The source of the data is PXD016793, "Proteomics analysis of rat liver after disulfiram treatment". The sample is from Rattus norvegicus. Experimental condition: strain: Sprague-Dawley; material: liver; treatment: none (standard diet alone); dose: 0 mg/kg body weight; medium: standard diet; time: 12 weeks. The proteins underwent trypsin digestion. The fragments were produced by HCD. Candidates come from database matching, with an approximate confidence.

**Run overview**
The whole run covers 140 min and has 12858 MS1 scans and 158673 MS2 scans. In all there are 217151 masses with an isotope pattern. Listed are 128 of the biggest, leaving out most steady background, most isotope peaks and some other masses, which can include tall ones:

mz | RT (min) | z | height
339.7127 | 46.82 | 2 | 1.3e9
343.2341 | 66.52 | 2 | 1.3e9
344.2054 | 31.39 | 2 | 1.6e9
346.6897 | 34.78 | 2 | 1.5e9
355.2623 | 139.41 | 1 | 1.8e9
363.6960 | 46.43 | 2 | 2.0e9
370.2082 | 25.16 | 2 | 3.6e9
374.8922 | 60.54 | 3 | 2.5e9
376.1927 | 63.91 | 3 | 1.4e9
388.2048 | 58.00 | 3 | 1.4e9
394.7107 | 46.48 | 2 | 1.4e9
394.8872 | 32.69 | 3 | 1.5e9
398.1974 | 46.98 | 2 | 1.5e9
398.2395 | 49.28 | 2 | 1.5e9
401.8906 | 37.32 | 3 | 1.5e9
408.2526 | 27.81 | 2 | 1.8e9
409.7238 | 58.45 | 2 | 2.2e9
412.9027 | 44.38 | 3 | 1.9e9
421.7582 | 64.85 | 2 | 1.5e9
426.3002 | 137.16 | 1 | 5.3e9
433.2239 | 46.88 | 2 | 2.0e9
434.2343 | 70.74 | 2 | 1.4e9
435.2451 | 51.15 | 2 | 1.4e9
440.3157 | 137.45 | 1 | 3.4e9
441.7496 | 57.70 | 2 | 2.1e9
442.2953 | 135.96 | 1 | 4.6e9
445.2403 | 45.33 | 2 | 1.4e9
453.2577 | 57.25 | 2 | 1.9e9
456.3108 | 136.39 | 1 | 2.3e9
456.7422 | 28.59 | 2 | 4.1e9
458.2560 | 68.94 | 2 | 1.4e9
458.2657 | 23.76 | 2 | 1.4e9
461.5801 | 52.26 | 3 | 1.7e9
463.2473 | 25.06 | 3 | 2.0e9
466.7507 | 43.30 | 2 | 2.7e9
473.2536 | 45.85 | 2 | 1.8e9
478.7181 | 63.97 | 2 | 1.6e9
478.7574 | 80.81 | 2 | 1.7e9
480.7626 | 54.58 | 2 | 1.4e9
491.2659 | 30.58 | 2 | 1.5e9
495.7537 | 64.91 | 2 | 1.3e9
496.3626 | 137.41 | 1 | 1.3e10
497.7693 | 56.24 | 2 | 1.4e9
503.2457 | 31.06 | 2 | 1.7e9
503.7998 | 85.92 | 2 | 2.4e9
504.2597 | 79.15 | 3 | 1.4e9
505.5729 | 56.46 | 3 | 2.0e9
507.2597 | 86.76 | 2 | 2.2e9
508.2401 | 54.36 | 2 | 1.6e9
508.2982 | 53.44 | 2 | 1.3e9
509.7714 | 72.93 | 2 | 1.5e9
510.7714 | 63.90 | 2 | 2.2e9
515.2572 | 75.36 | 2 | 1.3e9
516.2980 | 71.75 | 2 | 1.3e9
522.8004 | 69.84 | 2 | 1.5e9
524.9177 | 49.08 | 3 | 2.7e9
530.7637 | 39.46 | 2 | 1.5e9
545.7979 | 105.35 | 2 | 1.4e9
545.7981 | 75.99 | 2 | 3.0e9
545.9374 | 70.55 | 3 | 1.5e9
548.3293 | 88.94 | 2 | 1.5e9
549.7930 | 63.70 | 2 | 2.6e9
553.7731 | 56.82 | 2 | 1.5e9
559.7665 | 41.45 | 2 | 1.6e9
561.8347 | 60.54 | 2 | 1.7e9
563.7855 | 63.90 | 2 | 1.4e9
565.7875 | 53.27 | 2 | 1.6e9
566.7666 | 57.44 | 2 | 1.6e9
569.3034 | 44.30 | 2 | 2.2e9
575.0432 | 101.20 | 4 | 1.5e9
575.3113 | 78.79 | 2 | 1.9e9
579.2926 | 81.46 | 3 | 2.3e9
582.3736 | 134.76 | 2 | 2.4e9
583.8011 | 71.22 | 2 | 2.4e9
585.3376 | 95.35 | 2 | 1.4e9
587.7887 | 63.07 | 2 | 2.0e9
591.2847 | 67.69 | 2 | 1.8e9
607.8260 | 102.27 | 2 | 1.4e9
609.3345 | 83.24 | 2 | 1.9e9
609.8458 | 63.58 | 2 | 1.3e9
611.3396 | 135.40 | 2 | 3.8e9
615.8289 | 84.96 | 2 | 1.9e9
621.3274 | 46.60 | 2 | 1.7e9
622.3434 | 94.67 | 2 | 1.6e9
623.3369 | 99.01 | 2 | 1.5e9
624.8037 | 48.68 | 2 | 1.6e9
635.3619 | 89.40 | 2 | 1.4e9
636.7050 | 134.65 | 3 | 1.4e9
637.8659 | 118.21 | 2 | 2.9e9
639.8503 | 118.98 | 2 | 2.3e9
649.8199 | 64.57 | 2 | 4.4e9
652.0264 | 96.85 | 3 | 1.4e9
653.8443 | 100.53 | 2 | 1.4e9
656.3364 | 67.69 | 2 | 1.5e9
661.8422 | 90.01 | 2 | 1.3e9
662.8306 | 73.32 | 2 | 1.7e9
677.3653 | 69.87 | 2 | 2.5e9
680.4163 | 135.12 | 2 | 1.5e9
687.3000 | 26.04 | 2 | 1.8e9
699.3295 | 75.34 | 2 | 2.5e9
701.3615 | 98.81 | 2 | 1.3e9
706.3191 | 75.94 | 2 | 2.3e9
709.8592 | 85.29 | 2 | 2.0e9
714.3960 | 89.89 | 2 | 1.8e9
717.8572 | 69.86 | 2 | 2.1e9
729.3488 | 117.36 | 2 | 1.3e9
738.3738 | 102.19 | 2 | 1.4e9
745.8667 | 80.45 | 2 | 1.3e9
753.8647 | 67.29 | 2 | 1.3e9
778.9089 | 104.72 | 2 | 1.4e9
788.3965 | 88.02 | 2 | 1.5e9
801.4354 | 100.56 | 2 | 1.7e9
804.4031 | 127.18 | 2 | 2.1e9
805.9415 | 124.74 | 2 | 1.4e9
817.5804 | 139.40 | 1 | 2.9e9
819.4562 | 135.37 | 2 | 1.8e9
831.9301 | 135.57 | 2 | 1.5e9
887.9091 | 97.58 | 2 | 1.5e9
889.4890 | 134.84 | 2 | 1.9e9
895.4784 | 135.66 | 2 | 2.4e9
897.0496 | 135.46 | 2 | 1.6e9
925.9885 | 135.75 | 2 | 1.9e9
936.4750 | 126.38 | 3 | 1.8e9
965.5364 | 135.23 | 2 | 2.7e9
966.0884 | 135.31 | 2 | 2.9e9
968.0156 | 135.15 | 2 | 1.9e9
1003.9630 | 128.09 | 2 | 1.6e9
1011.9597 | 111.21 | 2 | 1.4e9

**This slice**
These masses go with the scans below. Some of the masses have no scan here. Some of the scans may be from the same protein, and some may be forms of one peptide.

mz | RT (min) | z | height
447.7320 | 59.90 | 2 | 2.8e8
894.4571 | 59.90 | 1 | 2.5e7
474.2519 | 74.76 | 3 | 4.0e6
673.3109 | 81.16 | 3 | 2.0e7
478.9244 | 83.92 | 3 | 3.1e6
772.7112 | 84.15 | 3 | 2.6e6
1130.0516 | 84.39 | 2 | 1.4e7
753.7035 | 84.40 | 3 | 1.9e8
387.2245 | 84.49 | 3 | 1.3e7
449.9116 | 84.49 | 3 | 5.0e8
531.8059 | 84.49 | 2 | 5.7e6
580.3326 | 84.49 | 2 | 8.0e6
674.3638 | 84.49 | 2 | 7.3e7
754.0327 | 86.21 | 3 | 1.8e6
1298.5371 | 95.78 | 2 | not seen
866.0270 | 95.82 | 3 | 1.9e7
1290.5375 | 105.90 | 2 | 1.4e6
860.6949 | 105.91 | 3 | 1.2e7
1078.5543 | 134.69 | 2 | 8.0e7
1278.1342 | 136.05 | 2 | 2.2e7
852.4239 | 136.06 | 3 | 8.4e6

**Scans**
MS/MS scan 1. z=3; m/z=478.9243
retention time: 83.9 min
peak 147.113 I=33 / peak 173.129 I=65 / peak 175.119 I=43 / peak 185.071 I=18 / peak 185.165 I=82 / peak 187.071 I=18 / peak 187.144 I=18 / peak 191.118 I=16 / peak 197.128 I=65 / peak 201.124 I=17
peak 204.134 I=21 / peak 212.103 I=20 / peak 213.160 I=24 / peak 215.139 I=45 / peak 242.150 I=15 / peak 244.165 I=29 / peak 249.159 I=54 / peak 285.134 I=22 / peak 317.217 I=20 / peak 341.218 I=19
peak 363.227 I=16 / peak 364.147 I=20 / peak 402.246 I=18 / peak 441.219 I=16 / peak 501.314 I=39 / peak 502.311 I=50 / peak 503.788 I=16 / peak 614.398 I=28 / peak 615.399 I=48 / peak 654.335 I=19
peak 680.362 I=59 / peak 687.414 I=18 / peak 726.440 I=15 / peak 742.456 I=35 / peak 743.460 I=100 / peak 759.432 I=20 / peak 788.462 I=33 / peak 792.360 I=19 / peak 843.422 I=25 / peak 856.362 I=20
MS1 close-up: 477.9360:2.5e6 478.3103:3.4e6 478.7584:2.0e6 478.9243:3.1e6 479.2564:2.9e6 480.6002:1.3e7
Assignment: EIADAFTK[+57.0215]EVVR (prob. 35%); another sequence or form (prob. 65%)
Source protein: 4-trimethylaminobutyraldehyde dehydrogenase (Aldh9a1, Q9JLJ3), if the peptide is right
Peaks accounted for:
175.119,y1
687.414,y5
788.462,y6
503.788,y8^2
215.139,a2

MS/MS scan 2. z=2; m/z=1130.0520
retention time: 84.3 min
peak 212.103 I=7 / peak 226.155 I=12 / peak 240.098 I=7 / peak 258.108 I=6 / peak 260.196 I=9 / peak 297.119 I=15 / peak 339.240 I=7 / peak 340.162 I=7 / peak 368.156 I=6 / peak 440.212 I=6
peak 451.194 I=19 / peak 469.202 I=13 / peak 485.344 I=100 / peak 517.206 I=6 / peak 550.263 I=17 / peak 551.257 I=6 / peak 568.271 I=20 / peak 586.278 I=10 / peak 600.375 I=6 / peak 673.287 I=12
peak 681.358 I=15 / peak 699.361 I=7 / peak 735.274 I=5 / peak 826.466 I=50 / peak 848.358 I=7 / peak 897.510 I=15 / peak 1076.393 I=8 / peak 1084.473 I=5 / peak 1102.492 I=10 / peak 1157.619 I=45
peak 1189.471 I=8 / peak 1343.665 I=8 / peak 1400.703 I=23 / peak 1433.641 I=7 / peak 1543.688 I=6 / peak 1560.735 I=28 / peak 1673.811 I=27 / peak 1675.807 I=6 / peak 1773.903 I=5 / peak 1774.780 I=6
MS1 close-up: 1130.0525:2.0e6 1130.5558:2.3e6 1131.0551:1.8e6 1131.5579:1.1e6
Assignment: EQGATVLC[+57.0215]GGEPYAPEDPKLK (prob. 99%)
Source protein: 4-trimethylaminobutyraldehyde dehydrogenase (Aldh9a1, Q9JLJ3)
Peaks accounted for:
260.196,y2
485.344,y4
600.375,y5
826.466,y7
897.510,y8
1157.619,y10
1343.665,y12
1400.703,y13
1560.735,y14
1673.811,y15
258.108,b2
586.278,b6
699.361,b7
1102.492,b11
1433.641,b14
1774.780,b17
1543.688,y14-17
240.098,b2-18
297.119,b3-18
368.156,b4-18
469.202,b5-18
568.271,b6-18
681.358,b7-18
1084.473,b11-18
226.155,PK internal
339.240,PKL internal

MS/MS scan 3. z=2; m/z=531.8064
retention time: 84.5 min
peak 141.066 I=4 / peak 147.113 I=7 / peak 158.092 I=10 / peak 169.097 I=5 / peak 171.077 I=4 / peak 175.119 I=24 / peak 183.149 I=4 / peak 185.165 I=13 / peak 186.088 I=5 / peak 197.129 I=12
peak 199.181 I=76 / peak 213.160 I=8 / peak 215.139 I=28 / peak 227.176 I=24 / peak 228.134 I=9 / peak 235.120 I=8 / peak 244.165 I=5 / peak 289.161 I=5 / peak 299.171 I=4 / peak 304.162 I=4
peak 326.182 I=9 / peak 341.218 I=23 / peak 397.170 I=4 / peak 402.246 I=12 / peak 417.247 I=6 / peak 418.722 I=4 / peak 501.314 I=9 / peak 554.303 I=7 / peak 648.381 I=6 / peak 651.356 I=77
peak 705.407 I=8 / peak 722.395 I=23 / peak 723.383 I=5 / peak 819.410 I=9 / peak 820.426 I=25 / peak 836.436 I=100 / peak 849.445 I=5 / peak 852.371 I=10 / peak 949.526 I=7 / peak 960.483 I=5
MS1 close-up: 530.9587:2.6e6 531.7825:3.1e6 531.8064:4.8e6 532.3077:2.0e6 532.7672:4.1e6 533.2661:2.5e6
Assignment: LINAPHLER (prob. 99%)
Source protein: 4-trimethylaminobutyraldehyde dehydrogenase (Aldh9a1, Q9JLJ3)
Peaks accounted for:
175.119,y1
304.162,y2
417.247,y3
554.303,y4
651.356,y5
326.182,y5^2
722.395,y6
836.436,y7
418.722,y7^2
949.526,y8
227.176,b2
341.218,b3
158.092,y1-17
819.410,y7-17
199.181,a2
169.097,AP internal
186.088,NA internal
228.134,IN internal
235.120,PH internal
299.171,INA internal

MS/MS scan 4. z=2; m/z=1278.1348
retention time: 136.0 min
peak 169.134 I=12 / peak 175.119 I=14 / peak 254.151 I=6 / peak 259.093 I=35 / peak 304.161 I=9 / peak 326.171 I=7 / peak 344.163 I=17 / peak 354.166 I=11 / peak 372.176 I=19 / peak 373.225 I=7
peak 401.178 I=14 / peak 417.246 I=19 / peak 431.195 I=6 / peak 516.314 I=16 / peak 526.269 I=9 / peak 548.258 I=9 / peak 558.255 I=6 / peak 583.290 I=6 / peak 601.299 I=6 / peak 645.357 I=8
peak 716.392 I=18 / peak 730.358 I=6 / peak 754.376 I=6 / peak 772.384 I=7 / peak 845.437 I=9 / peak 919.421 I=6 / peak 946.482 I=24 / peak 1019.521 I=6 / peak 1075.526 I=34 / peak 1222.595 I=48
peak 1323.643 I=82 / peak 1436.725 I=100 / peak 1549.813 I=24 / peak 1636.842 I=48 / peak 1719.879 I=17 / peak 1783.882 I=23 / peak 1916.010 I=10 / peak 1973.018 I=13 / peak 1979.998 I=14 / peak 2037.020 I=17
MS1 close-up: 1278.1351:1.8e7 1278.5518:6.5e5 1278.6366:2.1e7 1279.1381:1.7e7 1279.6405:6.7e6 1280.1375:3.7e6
Assignment: EEIFGPVM[+15.9949]SILTFETEAEVLER (prob. 99%)
Source protein: 4-trimethylaminobutyraldehyde dehydrogenase (Aldh9a1, Q9JLJ3)
Peaks accounted for:
175.119,y1
304.161,y2
417.246,y3
516.314,y4
645.357,y5
716.392,y6
845.437,y7
946.482,y8
1075.526,y9
1222.595,y10
1323.643,y11
1436.725,y12
1549.813,y13
1636.842,y14
1783.882,y15
1979.998,y17
2037.020,y18
259.093,b2
372.176,b3
772.384,b7
919.421,b8
1719.879,y15-64
1916.010,y17-64
1973.018,y18-64
354.166,b3-18
558.255,b5-18
754.376,b7-18
254.151,GPV internal
344.163,PVM[+15.9949] internal
431.195,PVM[+15.9949]S internal

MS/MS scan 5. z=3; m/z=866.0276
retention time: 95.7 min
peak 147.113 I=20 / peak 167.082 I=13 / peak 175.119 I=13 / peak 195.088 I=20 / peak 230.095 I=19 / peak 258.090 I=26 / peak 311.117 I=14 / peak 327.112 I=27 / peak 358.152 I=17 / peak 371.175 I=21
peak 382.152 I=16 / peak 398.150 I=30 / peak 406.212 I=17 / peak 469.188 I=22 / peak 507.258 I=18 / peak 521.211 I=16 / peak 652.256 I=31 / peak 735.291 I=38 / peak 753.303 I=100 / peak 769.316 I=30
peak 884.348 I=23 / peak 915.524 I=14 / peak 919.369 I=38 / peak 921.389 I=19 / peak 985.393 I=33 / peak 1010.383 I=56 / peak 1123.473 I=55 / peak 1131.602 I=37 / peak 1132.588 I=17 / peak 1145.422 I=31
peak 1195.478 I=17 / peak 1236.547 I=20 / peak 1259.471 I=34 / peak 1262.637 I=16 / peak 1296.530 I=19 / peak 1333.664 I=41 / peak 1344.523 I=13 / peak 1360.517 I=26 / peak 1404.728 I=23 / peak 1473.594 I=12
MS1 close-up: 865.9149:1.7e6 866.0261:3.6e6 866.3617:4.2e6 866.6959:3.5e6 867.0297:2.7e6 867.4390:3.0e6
Assignment: HGYYMTPC[+57.0215]ILTNC[+57.0215]TDDM[+15.9949]TC[+57.0215]VK (prob. 99%)
Source protein: 4-trimethylaminobutyraldehyde dehydrogenase (Aldh9a1, Q9JLJ3)
Peaks accounted for:
147.113,y1
406.212,y3
507.258,y4
769.316,y6
884.348,y7
985.393,y8
1145.422,y9
1259.471,y10
1360.517,y11
1473.594,y12
195.088,b2
358.152,b3
521.211,b4
652.256,b5
753.303,b6
1010.383,b8
1123.473,b9
1236.547,b10
1195.478,y10-64
735.291,b6-18
230.095,PC[+57.0215]-28 internal
258.090,PC[+57.0215] internal
371.175,PC[+57.0215]I internal

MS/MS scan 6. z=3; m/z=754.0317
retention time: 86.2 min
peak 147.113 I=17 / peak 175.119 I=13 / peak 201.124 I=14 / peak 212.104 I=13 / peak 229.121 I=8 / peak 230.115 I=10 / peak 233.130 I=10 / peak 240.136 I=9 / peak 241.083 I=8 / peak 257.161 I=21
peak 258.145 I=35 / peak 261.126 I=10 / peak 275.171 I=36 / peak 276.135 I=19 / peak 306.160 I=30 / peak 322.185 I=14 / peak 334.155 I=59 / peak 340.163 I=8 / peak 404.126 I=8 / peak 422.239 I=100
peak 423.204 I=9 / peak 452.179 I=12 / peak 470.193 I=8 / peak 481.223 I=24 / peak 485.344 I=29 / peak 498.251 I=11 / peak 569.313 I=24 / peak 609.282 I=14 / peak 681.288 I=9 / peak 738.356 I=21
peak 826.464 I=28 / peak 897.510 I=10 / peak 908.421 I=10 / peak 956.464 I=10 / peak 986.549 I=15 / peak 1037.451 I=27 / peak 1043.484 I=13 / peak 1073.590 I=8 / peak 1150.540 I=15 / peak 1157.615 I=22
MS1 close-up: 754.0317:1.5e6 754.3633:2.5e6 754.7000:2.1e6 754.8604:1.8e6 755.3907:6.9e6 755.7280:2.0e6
Compared with scan 2, the neutral mass is about 0.98 Da heavier. The peaks in common include scan 2's y4, y7, y8 and y10.
Assignment: EQ[+0.9840]GATVLC[+57.0215]GGEPYAPEDPKLK (prob. 85%); another sequence or form (prob. 15%)
Source protein: 4-trimethylaminobutyraldehyde dehydrogenase (Aldh9a1, Q9JLJ3)
Peaks accounted for:
147.113,y1
485.344,y4
826.464,y7
897.510,y8
1157.615,y10
241.083,b2-18

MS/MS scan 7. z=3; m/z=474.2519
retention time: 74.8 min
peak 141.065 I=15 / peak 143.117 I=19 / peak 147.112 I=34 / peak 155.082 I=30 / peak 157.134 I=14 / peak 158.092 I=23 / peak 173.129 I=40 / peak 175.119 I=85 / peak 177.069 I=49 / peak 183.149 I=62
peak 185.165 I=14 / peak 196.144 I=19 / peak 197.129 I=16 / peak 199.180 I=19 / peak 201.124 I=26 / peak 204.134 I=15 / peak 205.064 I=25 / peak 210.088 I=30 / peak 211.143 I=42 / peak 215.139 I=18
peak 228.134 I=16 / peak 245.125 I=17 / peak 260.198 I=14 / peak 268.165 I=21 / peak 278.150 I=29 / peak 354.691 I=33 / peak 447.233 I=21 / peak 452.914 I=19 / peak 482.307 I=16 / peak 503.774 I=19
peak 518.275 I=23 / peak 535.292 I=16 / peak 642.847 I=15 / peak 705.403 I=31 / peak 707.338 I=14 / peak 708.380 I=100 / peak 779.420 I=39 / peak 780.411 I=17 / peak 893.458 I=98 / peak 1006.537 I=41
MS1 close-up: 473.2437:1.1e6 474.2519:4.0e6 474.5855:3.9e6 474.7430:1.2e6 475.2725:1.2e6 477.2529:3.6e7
Assignment: M[+15.9949]GPLINAPH[+57.0215]LER (prob. 65%); another sequence or form (prob. 35%)
Source protein: 4-trimethylaminobutyraldehyde dehydrogenase (Aldh9a1, Q9JLJ3), if the peptide is right
Peaks accounted for:
175.119,y1
708.380,y5
354.691,y5^2
779.420,y6
893.458,y7
447.233,y7^2
1006.537,y8
503.774,y8^2
205.064,b2
158.092,y1-17
141.065,b2-64
177.069,a2
452.914,parent-64^3
155.082,GP internal
183.149,PL-28 internal
211.143,PL internal
228.134,IN internal
268.165,GPL internal

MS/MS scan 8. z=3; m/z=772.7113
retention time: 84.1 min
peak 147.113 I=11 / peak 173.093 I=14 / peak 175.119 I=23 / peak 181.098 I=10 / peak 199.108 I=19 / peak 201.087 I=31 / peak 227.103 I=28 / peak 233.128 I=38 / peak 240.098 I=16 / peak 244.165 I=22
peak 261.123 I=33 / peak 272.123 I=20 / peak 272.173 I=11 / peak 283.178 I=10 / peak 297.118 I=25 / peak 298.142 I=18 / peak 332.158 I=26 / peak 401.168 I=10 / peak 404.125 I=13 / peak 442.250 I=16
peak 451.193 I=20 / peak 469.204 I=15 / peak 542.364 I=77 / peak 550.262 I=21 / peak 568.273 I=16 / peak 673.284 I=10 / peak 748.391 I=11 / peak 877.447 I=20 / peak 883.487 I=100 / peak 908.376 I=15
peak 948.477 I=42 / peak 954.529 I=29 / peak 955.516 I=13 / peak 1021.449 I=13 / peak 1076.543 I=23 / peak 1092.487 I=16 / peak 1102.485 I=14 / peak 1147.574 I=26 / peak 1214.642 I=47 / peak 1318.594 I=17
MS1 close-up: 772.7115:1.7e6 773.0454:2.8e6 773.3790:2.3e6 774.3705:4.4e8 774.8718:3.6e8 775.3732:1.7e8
Assignment: EQGATVLC[+57.0215]GGEPYAPEDPK[+57.0215]LK (prob. 35%); another sequence or form (prob. 65%)
Source protein: 4-trimethylaminobutyraldehyde dehydrogenase (Aldh9a1, Q9JLJ3), if the peptide is right
Peaks accounted for:
147.113,y1
542.364,y4
883.487,y7
442.250,y7^2
954.529,y8
1214.642,y10
1102.485,b11
240.098,b2-18
297.118,b3-18
469.204,b5-18
568.273,b6-18
298.142,APE internal
332.158,PYA internal
404.125,C[+57.0215]GGE internal
673.284,PYAPED internal

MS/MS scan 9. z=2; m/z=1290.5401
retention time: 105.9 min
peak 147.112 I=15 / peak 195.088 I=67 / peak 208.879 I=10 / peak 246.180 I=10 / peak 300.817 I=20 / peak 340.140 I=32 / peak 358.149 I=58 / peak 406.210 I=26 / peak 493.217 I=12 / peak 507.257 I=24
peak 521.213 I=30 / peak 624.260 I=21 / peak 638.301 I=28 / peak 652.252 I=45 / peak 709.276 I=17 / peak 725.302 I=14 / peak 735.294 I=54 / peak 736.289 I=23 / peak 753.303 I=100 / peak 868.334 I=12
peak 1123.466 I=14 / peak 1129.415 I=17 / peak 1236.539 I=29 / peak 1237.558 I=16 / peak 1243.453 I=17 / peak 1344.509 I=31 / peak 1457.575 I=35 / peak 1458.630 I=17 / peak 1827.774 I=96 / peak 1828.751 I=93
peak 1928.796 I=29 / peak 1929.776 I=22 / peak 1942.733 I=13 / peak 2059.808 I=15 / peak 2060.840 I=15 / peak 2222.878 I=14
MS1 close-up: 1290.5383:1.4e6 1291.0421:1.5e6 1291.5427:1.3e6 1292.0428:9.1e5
Relative to scan 5, the neutral mass is about 16.00 Da lighter. Shared peaks include that scan's b4, b5, b6, b9, b10, y1, y3 and y4. Shifted by that mass: scan 5's y9 to 1129.415, y10 to 1243.453, y11 to 1344.509.
Assignment: HGYYMTPC[+57.0215]ILTNC[+57.0215]TDDMTC[+57.0215]VK (prob. 99%)
Source protein: 4-trimethylaminobutyraldehyde dehydrogenase (Aldh9a1, Q9JLJ3)
Peaks accounted for:
147.112,y1
246.180,y2
406.210,y3
507.257,y4
638.301,y5
1129.415,y9
1243.453,y10
1344.509,y11
1928.796,y16
195.088,b2
358.149,b3
521.213,b4
652.252,b5
753.303,b6
1123.466,b9
1236.539,b10
1827.774,b15
736.289,y6-17
340.140,b3-18
735.294,b6-18
493.217,a4
624.260,a5
725.302,a6

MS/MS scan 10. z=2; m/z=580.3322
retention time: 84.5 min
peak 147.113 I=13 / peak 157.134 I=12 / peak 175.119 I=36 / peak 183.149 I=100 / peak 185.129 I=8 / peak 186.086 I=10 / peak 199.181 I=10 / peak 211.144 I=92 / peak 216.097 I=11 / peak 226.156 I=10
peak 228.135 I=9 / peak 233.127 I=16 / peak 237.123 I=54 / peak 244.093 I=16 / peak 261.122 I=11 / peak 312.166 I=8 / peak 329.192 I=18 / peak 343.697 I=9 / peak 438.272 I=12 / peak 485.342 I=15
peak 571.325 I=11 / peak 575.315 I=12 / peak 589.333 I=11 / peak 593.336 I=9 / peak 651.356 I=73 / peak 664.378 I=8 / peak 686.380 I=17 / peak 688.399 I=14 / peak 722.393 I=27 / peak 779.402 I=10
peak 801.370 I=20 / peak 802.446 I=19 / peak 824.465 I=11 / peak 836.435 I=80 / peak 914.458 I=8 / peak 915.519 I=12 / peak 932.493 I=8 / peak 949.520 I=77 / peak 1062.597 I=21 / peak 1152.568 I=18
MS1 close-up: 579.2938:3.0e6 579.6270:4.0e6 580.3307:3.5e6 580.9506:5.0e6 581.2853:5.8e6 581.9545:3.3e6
Compared with scan 3, this peptide measures about 97.05 Da heavier. The two peak together, so the shorter may have broken off the longer in the ion source. Shared peaks include scan 3's y1, y5, y6, y7 and y8. Moved by the same mass: that scan's b3 to 438.272 (b4 here).
Assignment: PLINAPHLER (prob. 99%)
Source protein: 4-trimethylaminobutyraldehyde dehydrogenase (Aldh9a1, Q9JLJ3)
Peaks accounted for:
175.119,y1
651.356,y5
722.393,y6
836.435,y7
949.520,y8
1062.597,y9
211.144,b2
438.272,b4
932.493,y8-17
589.333,b6-17
183.149,a2
571.325,parent-18^2
186.086,NA internal
228.135,IN internal

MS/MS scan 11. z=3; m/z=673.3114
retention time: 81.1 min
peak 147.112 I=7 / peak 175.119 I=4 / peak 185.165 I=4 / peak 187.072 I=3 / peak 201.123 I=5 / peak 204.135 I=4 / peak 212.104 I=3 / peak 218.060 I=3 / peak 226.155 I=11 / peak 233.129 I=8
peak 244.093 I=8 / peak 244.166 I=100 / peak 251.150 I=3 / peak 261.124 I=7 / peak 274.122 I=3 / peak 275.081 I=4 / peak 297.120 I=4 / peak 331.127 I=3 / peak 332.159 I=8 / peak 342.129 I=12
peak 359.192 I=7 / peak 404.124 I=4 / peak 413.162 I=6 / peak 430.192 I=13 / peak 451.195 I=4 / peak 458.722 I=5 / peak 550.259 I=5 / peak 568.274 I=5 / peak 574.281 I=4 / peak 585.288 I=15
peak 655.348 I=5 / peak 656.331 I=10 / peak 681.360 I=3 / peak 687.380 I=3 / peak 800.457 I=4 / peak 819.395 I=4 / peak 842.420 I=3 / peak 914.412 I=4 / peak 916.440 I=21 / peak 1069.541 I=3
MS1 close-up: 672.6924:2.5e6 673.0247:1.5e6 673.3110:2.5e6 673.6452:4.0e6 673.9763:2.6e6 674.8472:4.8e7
Relative to scan 2, the neutral mass is about 241.18 Da lighter. Shifted by that mass: scan 2's y4 to 244.166 (y2 here), y5 to 359.192 (y3 here), y7 to 585.288 (y5 here), y8 to 656.331 (y6 here), y10 to 916.440 (y8 here).
Assignment: EQGATVLC[+57.0215]GGEPYAPEDPK (prob. 90%)
Source protein: 4-trimethylaminobutyraldehyde dehydrogenase (Aldh9a1, Q9JLJ3)
Peaks accounted for:
147.112,y1
244.166,y2
359.192,y3
585.288,y5
656.331,y6
819.395,y7
916.440,y8
458.722,y8^2
226.155,y2-18
297.120,b3-18
568.274,b6-18
681.360,b7-18
187.072,GE internal
201.123,TV internal
218.060,C[+57.0215]G internal
233.129,PY-28 internal
244.093,GGE internal
261.124,PY internal
274.122,LC[+57.0215] internal
275.081,C[+57.0215]GG internal
332.159,PYA internal
342.129,PED internal
404.124,C[+57.0215]GGE internal

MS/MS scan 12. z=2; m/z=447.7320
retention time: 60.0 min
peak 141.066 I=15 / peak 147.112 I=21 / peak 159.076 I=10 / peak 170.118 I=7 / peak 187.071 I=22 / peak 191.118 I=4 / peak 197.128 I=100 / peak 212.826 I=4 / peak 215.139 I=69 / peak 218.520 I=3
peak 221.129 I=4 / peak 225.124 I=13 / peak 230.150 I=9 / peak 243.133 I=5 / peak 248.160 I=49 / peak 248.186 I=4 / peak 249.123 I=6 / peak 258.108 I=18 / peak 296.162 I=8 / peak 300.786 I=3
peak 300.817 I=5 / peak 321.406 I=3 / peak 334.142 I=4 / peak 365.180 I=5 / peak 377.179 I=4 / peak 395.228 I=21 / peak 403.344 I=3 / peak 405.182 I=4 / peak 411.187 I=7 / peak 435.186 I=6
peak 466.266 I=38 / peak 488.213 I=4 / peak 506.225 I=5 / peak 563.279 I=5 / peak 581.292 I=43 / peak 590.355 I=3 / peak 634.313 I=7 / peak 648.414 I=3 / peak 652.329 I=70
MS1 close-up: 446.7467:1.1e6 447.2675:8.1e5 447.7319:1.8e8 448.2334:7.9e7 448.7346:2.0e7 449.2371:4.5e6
Assignment: EIADAFTK (prob. 99%)
Source protein: 4-trimethylaminobutyraldehyde dehydrogenase (Aldh9a1, Q9JLJ3)
Peaks accounted for:
147.112,y1
248.160,y2
395.228,y3
466.266,y4
581.292,y5
652.329,y6
243.133,b2
230.150,y2-18
563.279,y5-18
634.313,y6-18
225.124,b2-18
296.162,b3-18
411.187,b4-18
215.139,a2
159.076,AD-28 internal
187.071,AD internal
221.129,FT-28 internal
249.123,FT internal
258.108,ADA internal
435.186,DAFT internal

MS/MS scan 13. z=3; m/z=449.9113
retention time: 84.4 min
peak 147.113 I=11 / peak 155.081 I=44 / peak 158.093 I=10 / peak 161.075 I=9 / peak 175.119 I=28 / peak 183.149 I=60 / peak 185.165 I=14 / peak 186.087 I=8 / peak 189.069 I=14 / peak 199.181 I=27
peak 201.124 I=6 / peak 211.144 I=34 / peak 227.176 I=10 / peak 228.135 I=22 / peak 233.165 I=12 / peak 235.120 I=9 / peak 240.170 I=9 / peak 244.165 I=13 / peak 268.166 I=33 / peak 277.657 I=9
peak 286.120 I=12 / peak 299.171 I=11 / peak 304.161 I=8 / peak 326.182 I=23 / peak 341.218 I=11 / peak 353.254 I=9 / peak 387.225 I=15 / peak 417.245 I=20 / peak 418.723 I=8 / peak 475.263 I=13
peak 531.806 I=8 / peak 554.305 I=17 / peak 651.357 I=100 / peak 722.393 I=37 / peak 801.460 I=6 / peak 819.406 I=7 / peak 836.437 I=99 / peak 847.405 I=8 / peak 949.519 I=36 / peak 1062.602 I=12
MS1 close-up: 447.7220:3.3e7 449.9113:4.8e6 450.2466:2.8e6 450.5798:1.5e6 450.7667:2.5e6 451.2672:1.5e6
Against scan 10, this peptide measures about 188.06 Da heavier. The two peak together, so the shorter may have broken off the longer in the ion source. Shared peaks include scan 10's y1, y5, y6, y7, y8 and y9.
Assignment: MGPLINAPHLER (prob. 99%)
Source protein: 4-trimethylaminobutyraldehyde dehydrogenase (Aldh9a1, Q9JLJ3)
Peaks accounted for:
175.119,y1
304.161,y2
417.245,y3
554.305,y4
277.657,y4^2
651.357,y5
326.182,y5^2
722.393,y6
836.437,y7
418.723,y7^2
949.519,y8
475.263,y8^2
1062.602,y9
531.806,y9^2
387.225,y10^3
189.069,b2
286.120,b3
158.093,y1-17
819.406,y7-17
161.075,a2
155.081,GP internal
183.149,PL-28 internal
186.087,NA internal
199.181,LI-28 internal
211.144,PL internal
227.176,LI internal
228.135,IN internal
235.120,PH internal
268.166,GPL internal
299.171,INA internal
341.218,LIN internal

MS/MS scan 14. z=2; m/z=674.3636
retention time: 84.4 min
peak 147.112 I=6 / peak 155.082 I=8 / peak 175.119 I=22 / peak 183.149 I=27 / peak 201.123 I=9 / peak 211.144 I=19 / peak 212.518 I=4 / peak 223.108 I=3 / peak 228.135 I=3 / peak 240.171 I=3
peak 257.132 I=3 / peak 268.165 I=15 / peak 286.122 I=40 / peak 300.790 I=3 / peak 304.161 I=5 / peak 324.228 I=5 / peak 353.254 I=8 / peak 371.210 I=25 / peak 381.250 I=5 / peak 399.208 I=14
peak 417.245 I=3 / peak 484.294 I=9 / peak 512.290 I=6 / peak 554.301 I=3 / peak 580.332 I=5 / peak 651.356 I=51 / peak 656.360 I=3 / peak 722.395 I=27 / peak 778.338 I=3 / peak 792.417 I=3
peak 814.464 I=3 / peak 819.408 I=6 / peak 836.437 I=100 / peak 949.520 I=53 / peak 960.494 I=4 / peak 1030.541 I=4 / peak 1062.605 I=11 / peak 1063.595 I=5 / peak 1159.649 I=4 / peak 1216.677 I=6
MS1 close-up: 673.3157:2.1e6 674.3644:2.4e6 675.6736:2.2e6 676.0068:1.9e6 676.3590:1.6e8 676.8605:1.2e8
Same neutral mass as scan 13, at another charge and at about the same time. The peaks in common include scan 13's y2, y3, y4, y5, y6, y7, y8 and y9.
Assignment: MGPLINAPHLER (prob. 99%)
Source protein: 4-trimethylaminobutyraldehyde dehydrogenase (Aldh9a1, Q9JLJ3)
Peaks accounted for:
175.119,y1
304.161,y2
417.245,y3
554.301,y4
651.356,y5
722.395,y6
836.437,y7
949.520,y8
1062.605,y9
1159.649,y10
580.332,y10^2
1216.677,y11
286.122,b3
399.208,b4
512.290,b5
819.408,y7-17
371.210,a4
484.294,a5
155.082,GP internal
183.149,PL-28 internal
211.144,PL internal
228.135,IN internal
268.165,GPL internal
324.228,PLI internal
381.250,GPLI internal

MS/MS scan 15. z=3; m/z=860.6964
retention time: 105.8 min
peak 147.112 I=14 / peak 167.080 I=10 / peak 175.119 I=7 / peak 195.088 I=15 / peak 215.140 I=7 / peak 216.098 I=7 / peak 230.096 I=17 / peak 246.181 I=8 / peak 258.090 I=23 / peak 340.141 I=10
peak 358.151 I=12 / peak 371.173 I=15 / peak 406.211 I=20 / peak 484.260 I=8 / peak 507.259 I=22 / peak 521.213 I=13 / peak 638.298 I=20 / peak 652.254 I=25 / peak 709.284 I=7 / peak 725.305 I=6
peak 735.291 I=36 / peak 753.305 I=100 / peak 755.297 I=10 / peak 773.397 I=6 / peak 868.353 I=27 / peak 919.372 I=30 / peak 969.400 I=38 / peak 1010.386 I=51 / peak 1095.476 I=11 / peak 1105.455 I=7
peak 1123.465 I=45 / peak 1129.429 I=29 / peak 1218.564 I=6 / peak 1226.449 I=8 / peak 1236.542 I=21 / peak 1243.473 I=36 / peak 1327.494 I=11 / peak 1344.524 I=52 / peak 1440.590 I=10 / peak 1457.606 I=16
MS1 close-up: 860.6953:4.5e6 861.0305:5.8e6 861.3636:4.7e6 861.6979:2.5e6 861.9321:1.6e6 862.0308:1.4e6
The same neutral mass as scan 9, in a different charge state and at about the same time. The peaks in common include that scan's y1, y2, y3, y4, y5, y9, y10 and y11.
Assignment: HGYYMTPC[+57.0215]ILTNC[+57.0215]TDDMTC[+57.0215]VK (prob. 99%)
Source protein: 4-trimethylaminobutyraldehyde dehydrogenase (Aldh9a1, Q9JLJ3)
Peaks accounted for:
147.112,y1
246.181,y2
406.211,y3
507.259,y4
638.298,y5
868.353,y7
969.400,y8
1129.429,y9
1243.473,y10
1344.524,y11
1457.606,y12
195.088,b2
358.151,b3
521.213,b4
652.254,b5
753.305,b6
1010.386,b8
1123.465,b9
1236.542,b10
1226.449,y10-17
1327.494,y11-17
1440.590,y12-17
340.141,b3-18
735.291,b6-18
1105.455,b9-18
725.305,a6
1095.476,a9
215.140,LT internal
216.098,TN internal
230.096,PC[+57.0215]-28 internal
258.090,PC[+57.0215] internal
371.173,PC[+57.0215]I internal
484.260,PC[+57.0215]IL internal

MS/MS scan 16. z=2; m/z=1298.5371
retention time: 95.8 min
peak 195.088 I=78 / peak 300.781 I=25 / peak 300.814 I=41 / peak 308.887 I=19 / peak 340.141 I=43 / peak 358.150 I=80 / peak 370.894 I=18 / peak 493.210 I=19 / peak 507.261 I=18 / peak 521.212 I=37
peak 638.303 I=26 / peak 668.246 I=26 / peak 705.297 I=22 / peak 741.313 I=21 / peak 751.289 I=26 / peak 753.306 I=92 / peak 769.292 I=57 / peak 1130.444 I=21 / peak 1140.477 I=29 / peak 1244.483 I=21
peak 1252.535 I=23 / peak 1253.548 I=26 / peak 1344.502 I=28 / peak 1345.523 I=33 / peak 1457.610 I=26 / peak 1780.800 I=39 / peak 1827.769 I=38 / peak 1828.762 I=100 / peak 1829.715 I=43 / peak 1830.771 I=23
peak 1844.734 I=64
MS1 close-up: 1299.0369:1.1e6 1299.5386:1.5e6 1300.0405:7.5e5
Same neutral mass as scan 5, at another charge and at about the same time. A modification may sit on another residue here, which would move the fragments between the two sites. The peaks in common include scan 5's b2, b3, b4 and y4.
Assignment: HGYYM[+15.9949]TPC[+57.0215]ILTNC[+57.0215]TDDMTC[+57.0215]VK (prob. 90%)
Source protein: 4-trimethylaminobutyraldehyde dehydrogenase (Aldh9a1, Q9JLJ3)
Peaks accounted for:
507.261,y4
638.303,y5
1344.502,y11
1457.610,y12
1827.769,y15
195.088,b2
358.150,b3
521.212,b4
668.246,b5
769.292,b6
1252.535,b10
340.141,b3-18
705.297,b6-64
751.289,b6-18
1253.548,b10 isotope

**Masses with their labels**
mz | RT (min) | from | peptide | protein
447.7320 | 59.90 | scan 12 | EIADAFTK | Aldh9a1
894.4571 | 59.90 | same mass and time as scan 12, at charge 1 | EIADAFTK | Aldh9a1
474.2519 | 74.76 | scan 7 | M[+15.9949]GPLINAPH[+57.0215]LER (uncertain) | Aldh9a1, if the peptide is right
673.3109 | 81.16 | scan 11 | EQGATVLC[+57.0215]GGEPYAPEDPK | Aldh9a1
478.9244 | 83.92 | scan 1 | EIADAFTK[+57.0215]EVVR (only a guess) | Aldh9a1, if the peptide is right
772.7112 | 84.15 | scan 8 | EQGATVLC[+57.0215]GGEPYAPEDPK[+57.0215]LK (only a guess) | Aldh9a1, if the peptide is right
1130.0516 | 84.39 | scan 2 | EQGATVLC[+57.0215]GGEPYAPEDPKLK | Aldh9a1
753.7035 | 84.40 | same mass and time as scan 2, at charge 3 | EQGATVLC[+57.0215]GGEPYAPEDPKLK | Aldh9a1
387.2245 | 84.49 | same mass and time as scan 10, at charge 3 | PLINAPHLER | Aldh9a1
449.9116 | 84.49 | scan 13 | MGPLINAPHLER | Aldh9a1
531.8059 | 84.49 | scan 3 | LINAPHLER | Aldh9a1
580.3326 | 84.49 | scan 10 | PLINAPHLER | Aldh9a1
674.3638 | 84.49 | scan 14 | MGPLINAPHLER | Aldh9a1
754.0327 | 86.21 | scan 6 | EQ[+0.9840]GATVLC[+57.0215]GGEPYAPEDPKLK | Aldh9a1
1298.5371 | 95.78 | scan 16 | HGYYM[+15.9949]TPC[+57.0215]ILTNC[+57.0215]TDDMTC[+57.0215]VK | Aldh9a1
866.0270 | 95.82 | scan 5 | HGYYMTPC[+57.0215]ILTNC[+57.0215]TDDM[+15.9949]TC[+57.0215]VK | Aldh9a1
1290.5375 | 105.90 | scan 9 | HGYYMTPC[+57.0215]ILTNC[+57.0215]TDDMTC[+57.0215]VK | Aldh9a1
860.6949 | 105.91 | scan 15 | HGYYMTPC[+57.0215]ILTNC[+57.0215]TDDMTC[+57.0215]VK | Aldh9a1
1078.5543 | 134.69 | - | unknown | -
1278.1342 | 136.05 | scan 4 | EEIFGPVM[+15.9949]SILTFETEAEVLER | Aldh9a1
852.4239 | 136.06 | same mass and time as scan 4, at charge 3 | EEIFGPVM[+15.9949]SILTFETEAEVLER | Aldh9a1

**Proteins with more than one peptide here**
- Scans 2, 3, 4, 5, 6, 9, 10, 11, 12, 13, 14, 15 and 16: 8 peptides of 4-trimethylaminobutyraldehyde dehydrogenase (Aldh9a1, Q9JLJ3). These scans cover residues 299-306, 327-338 and 348-411 of its 494 residues. Scans 1, 7 and 8 may belong here too.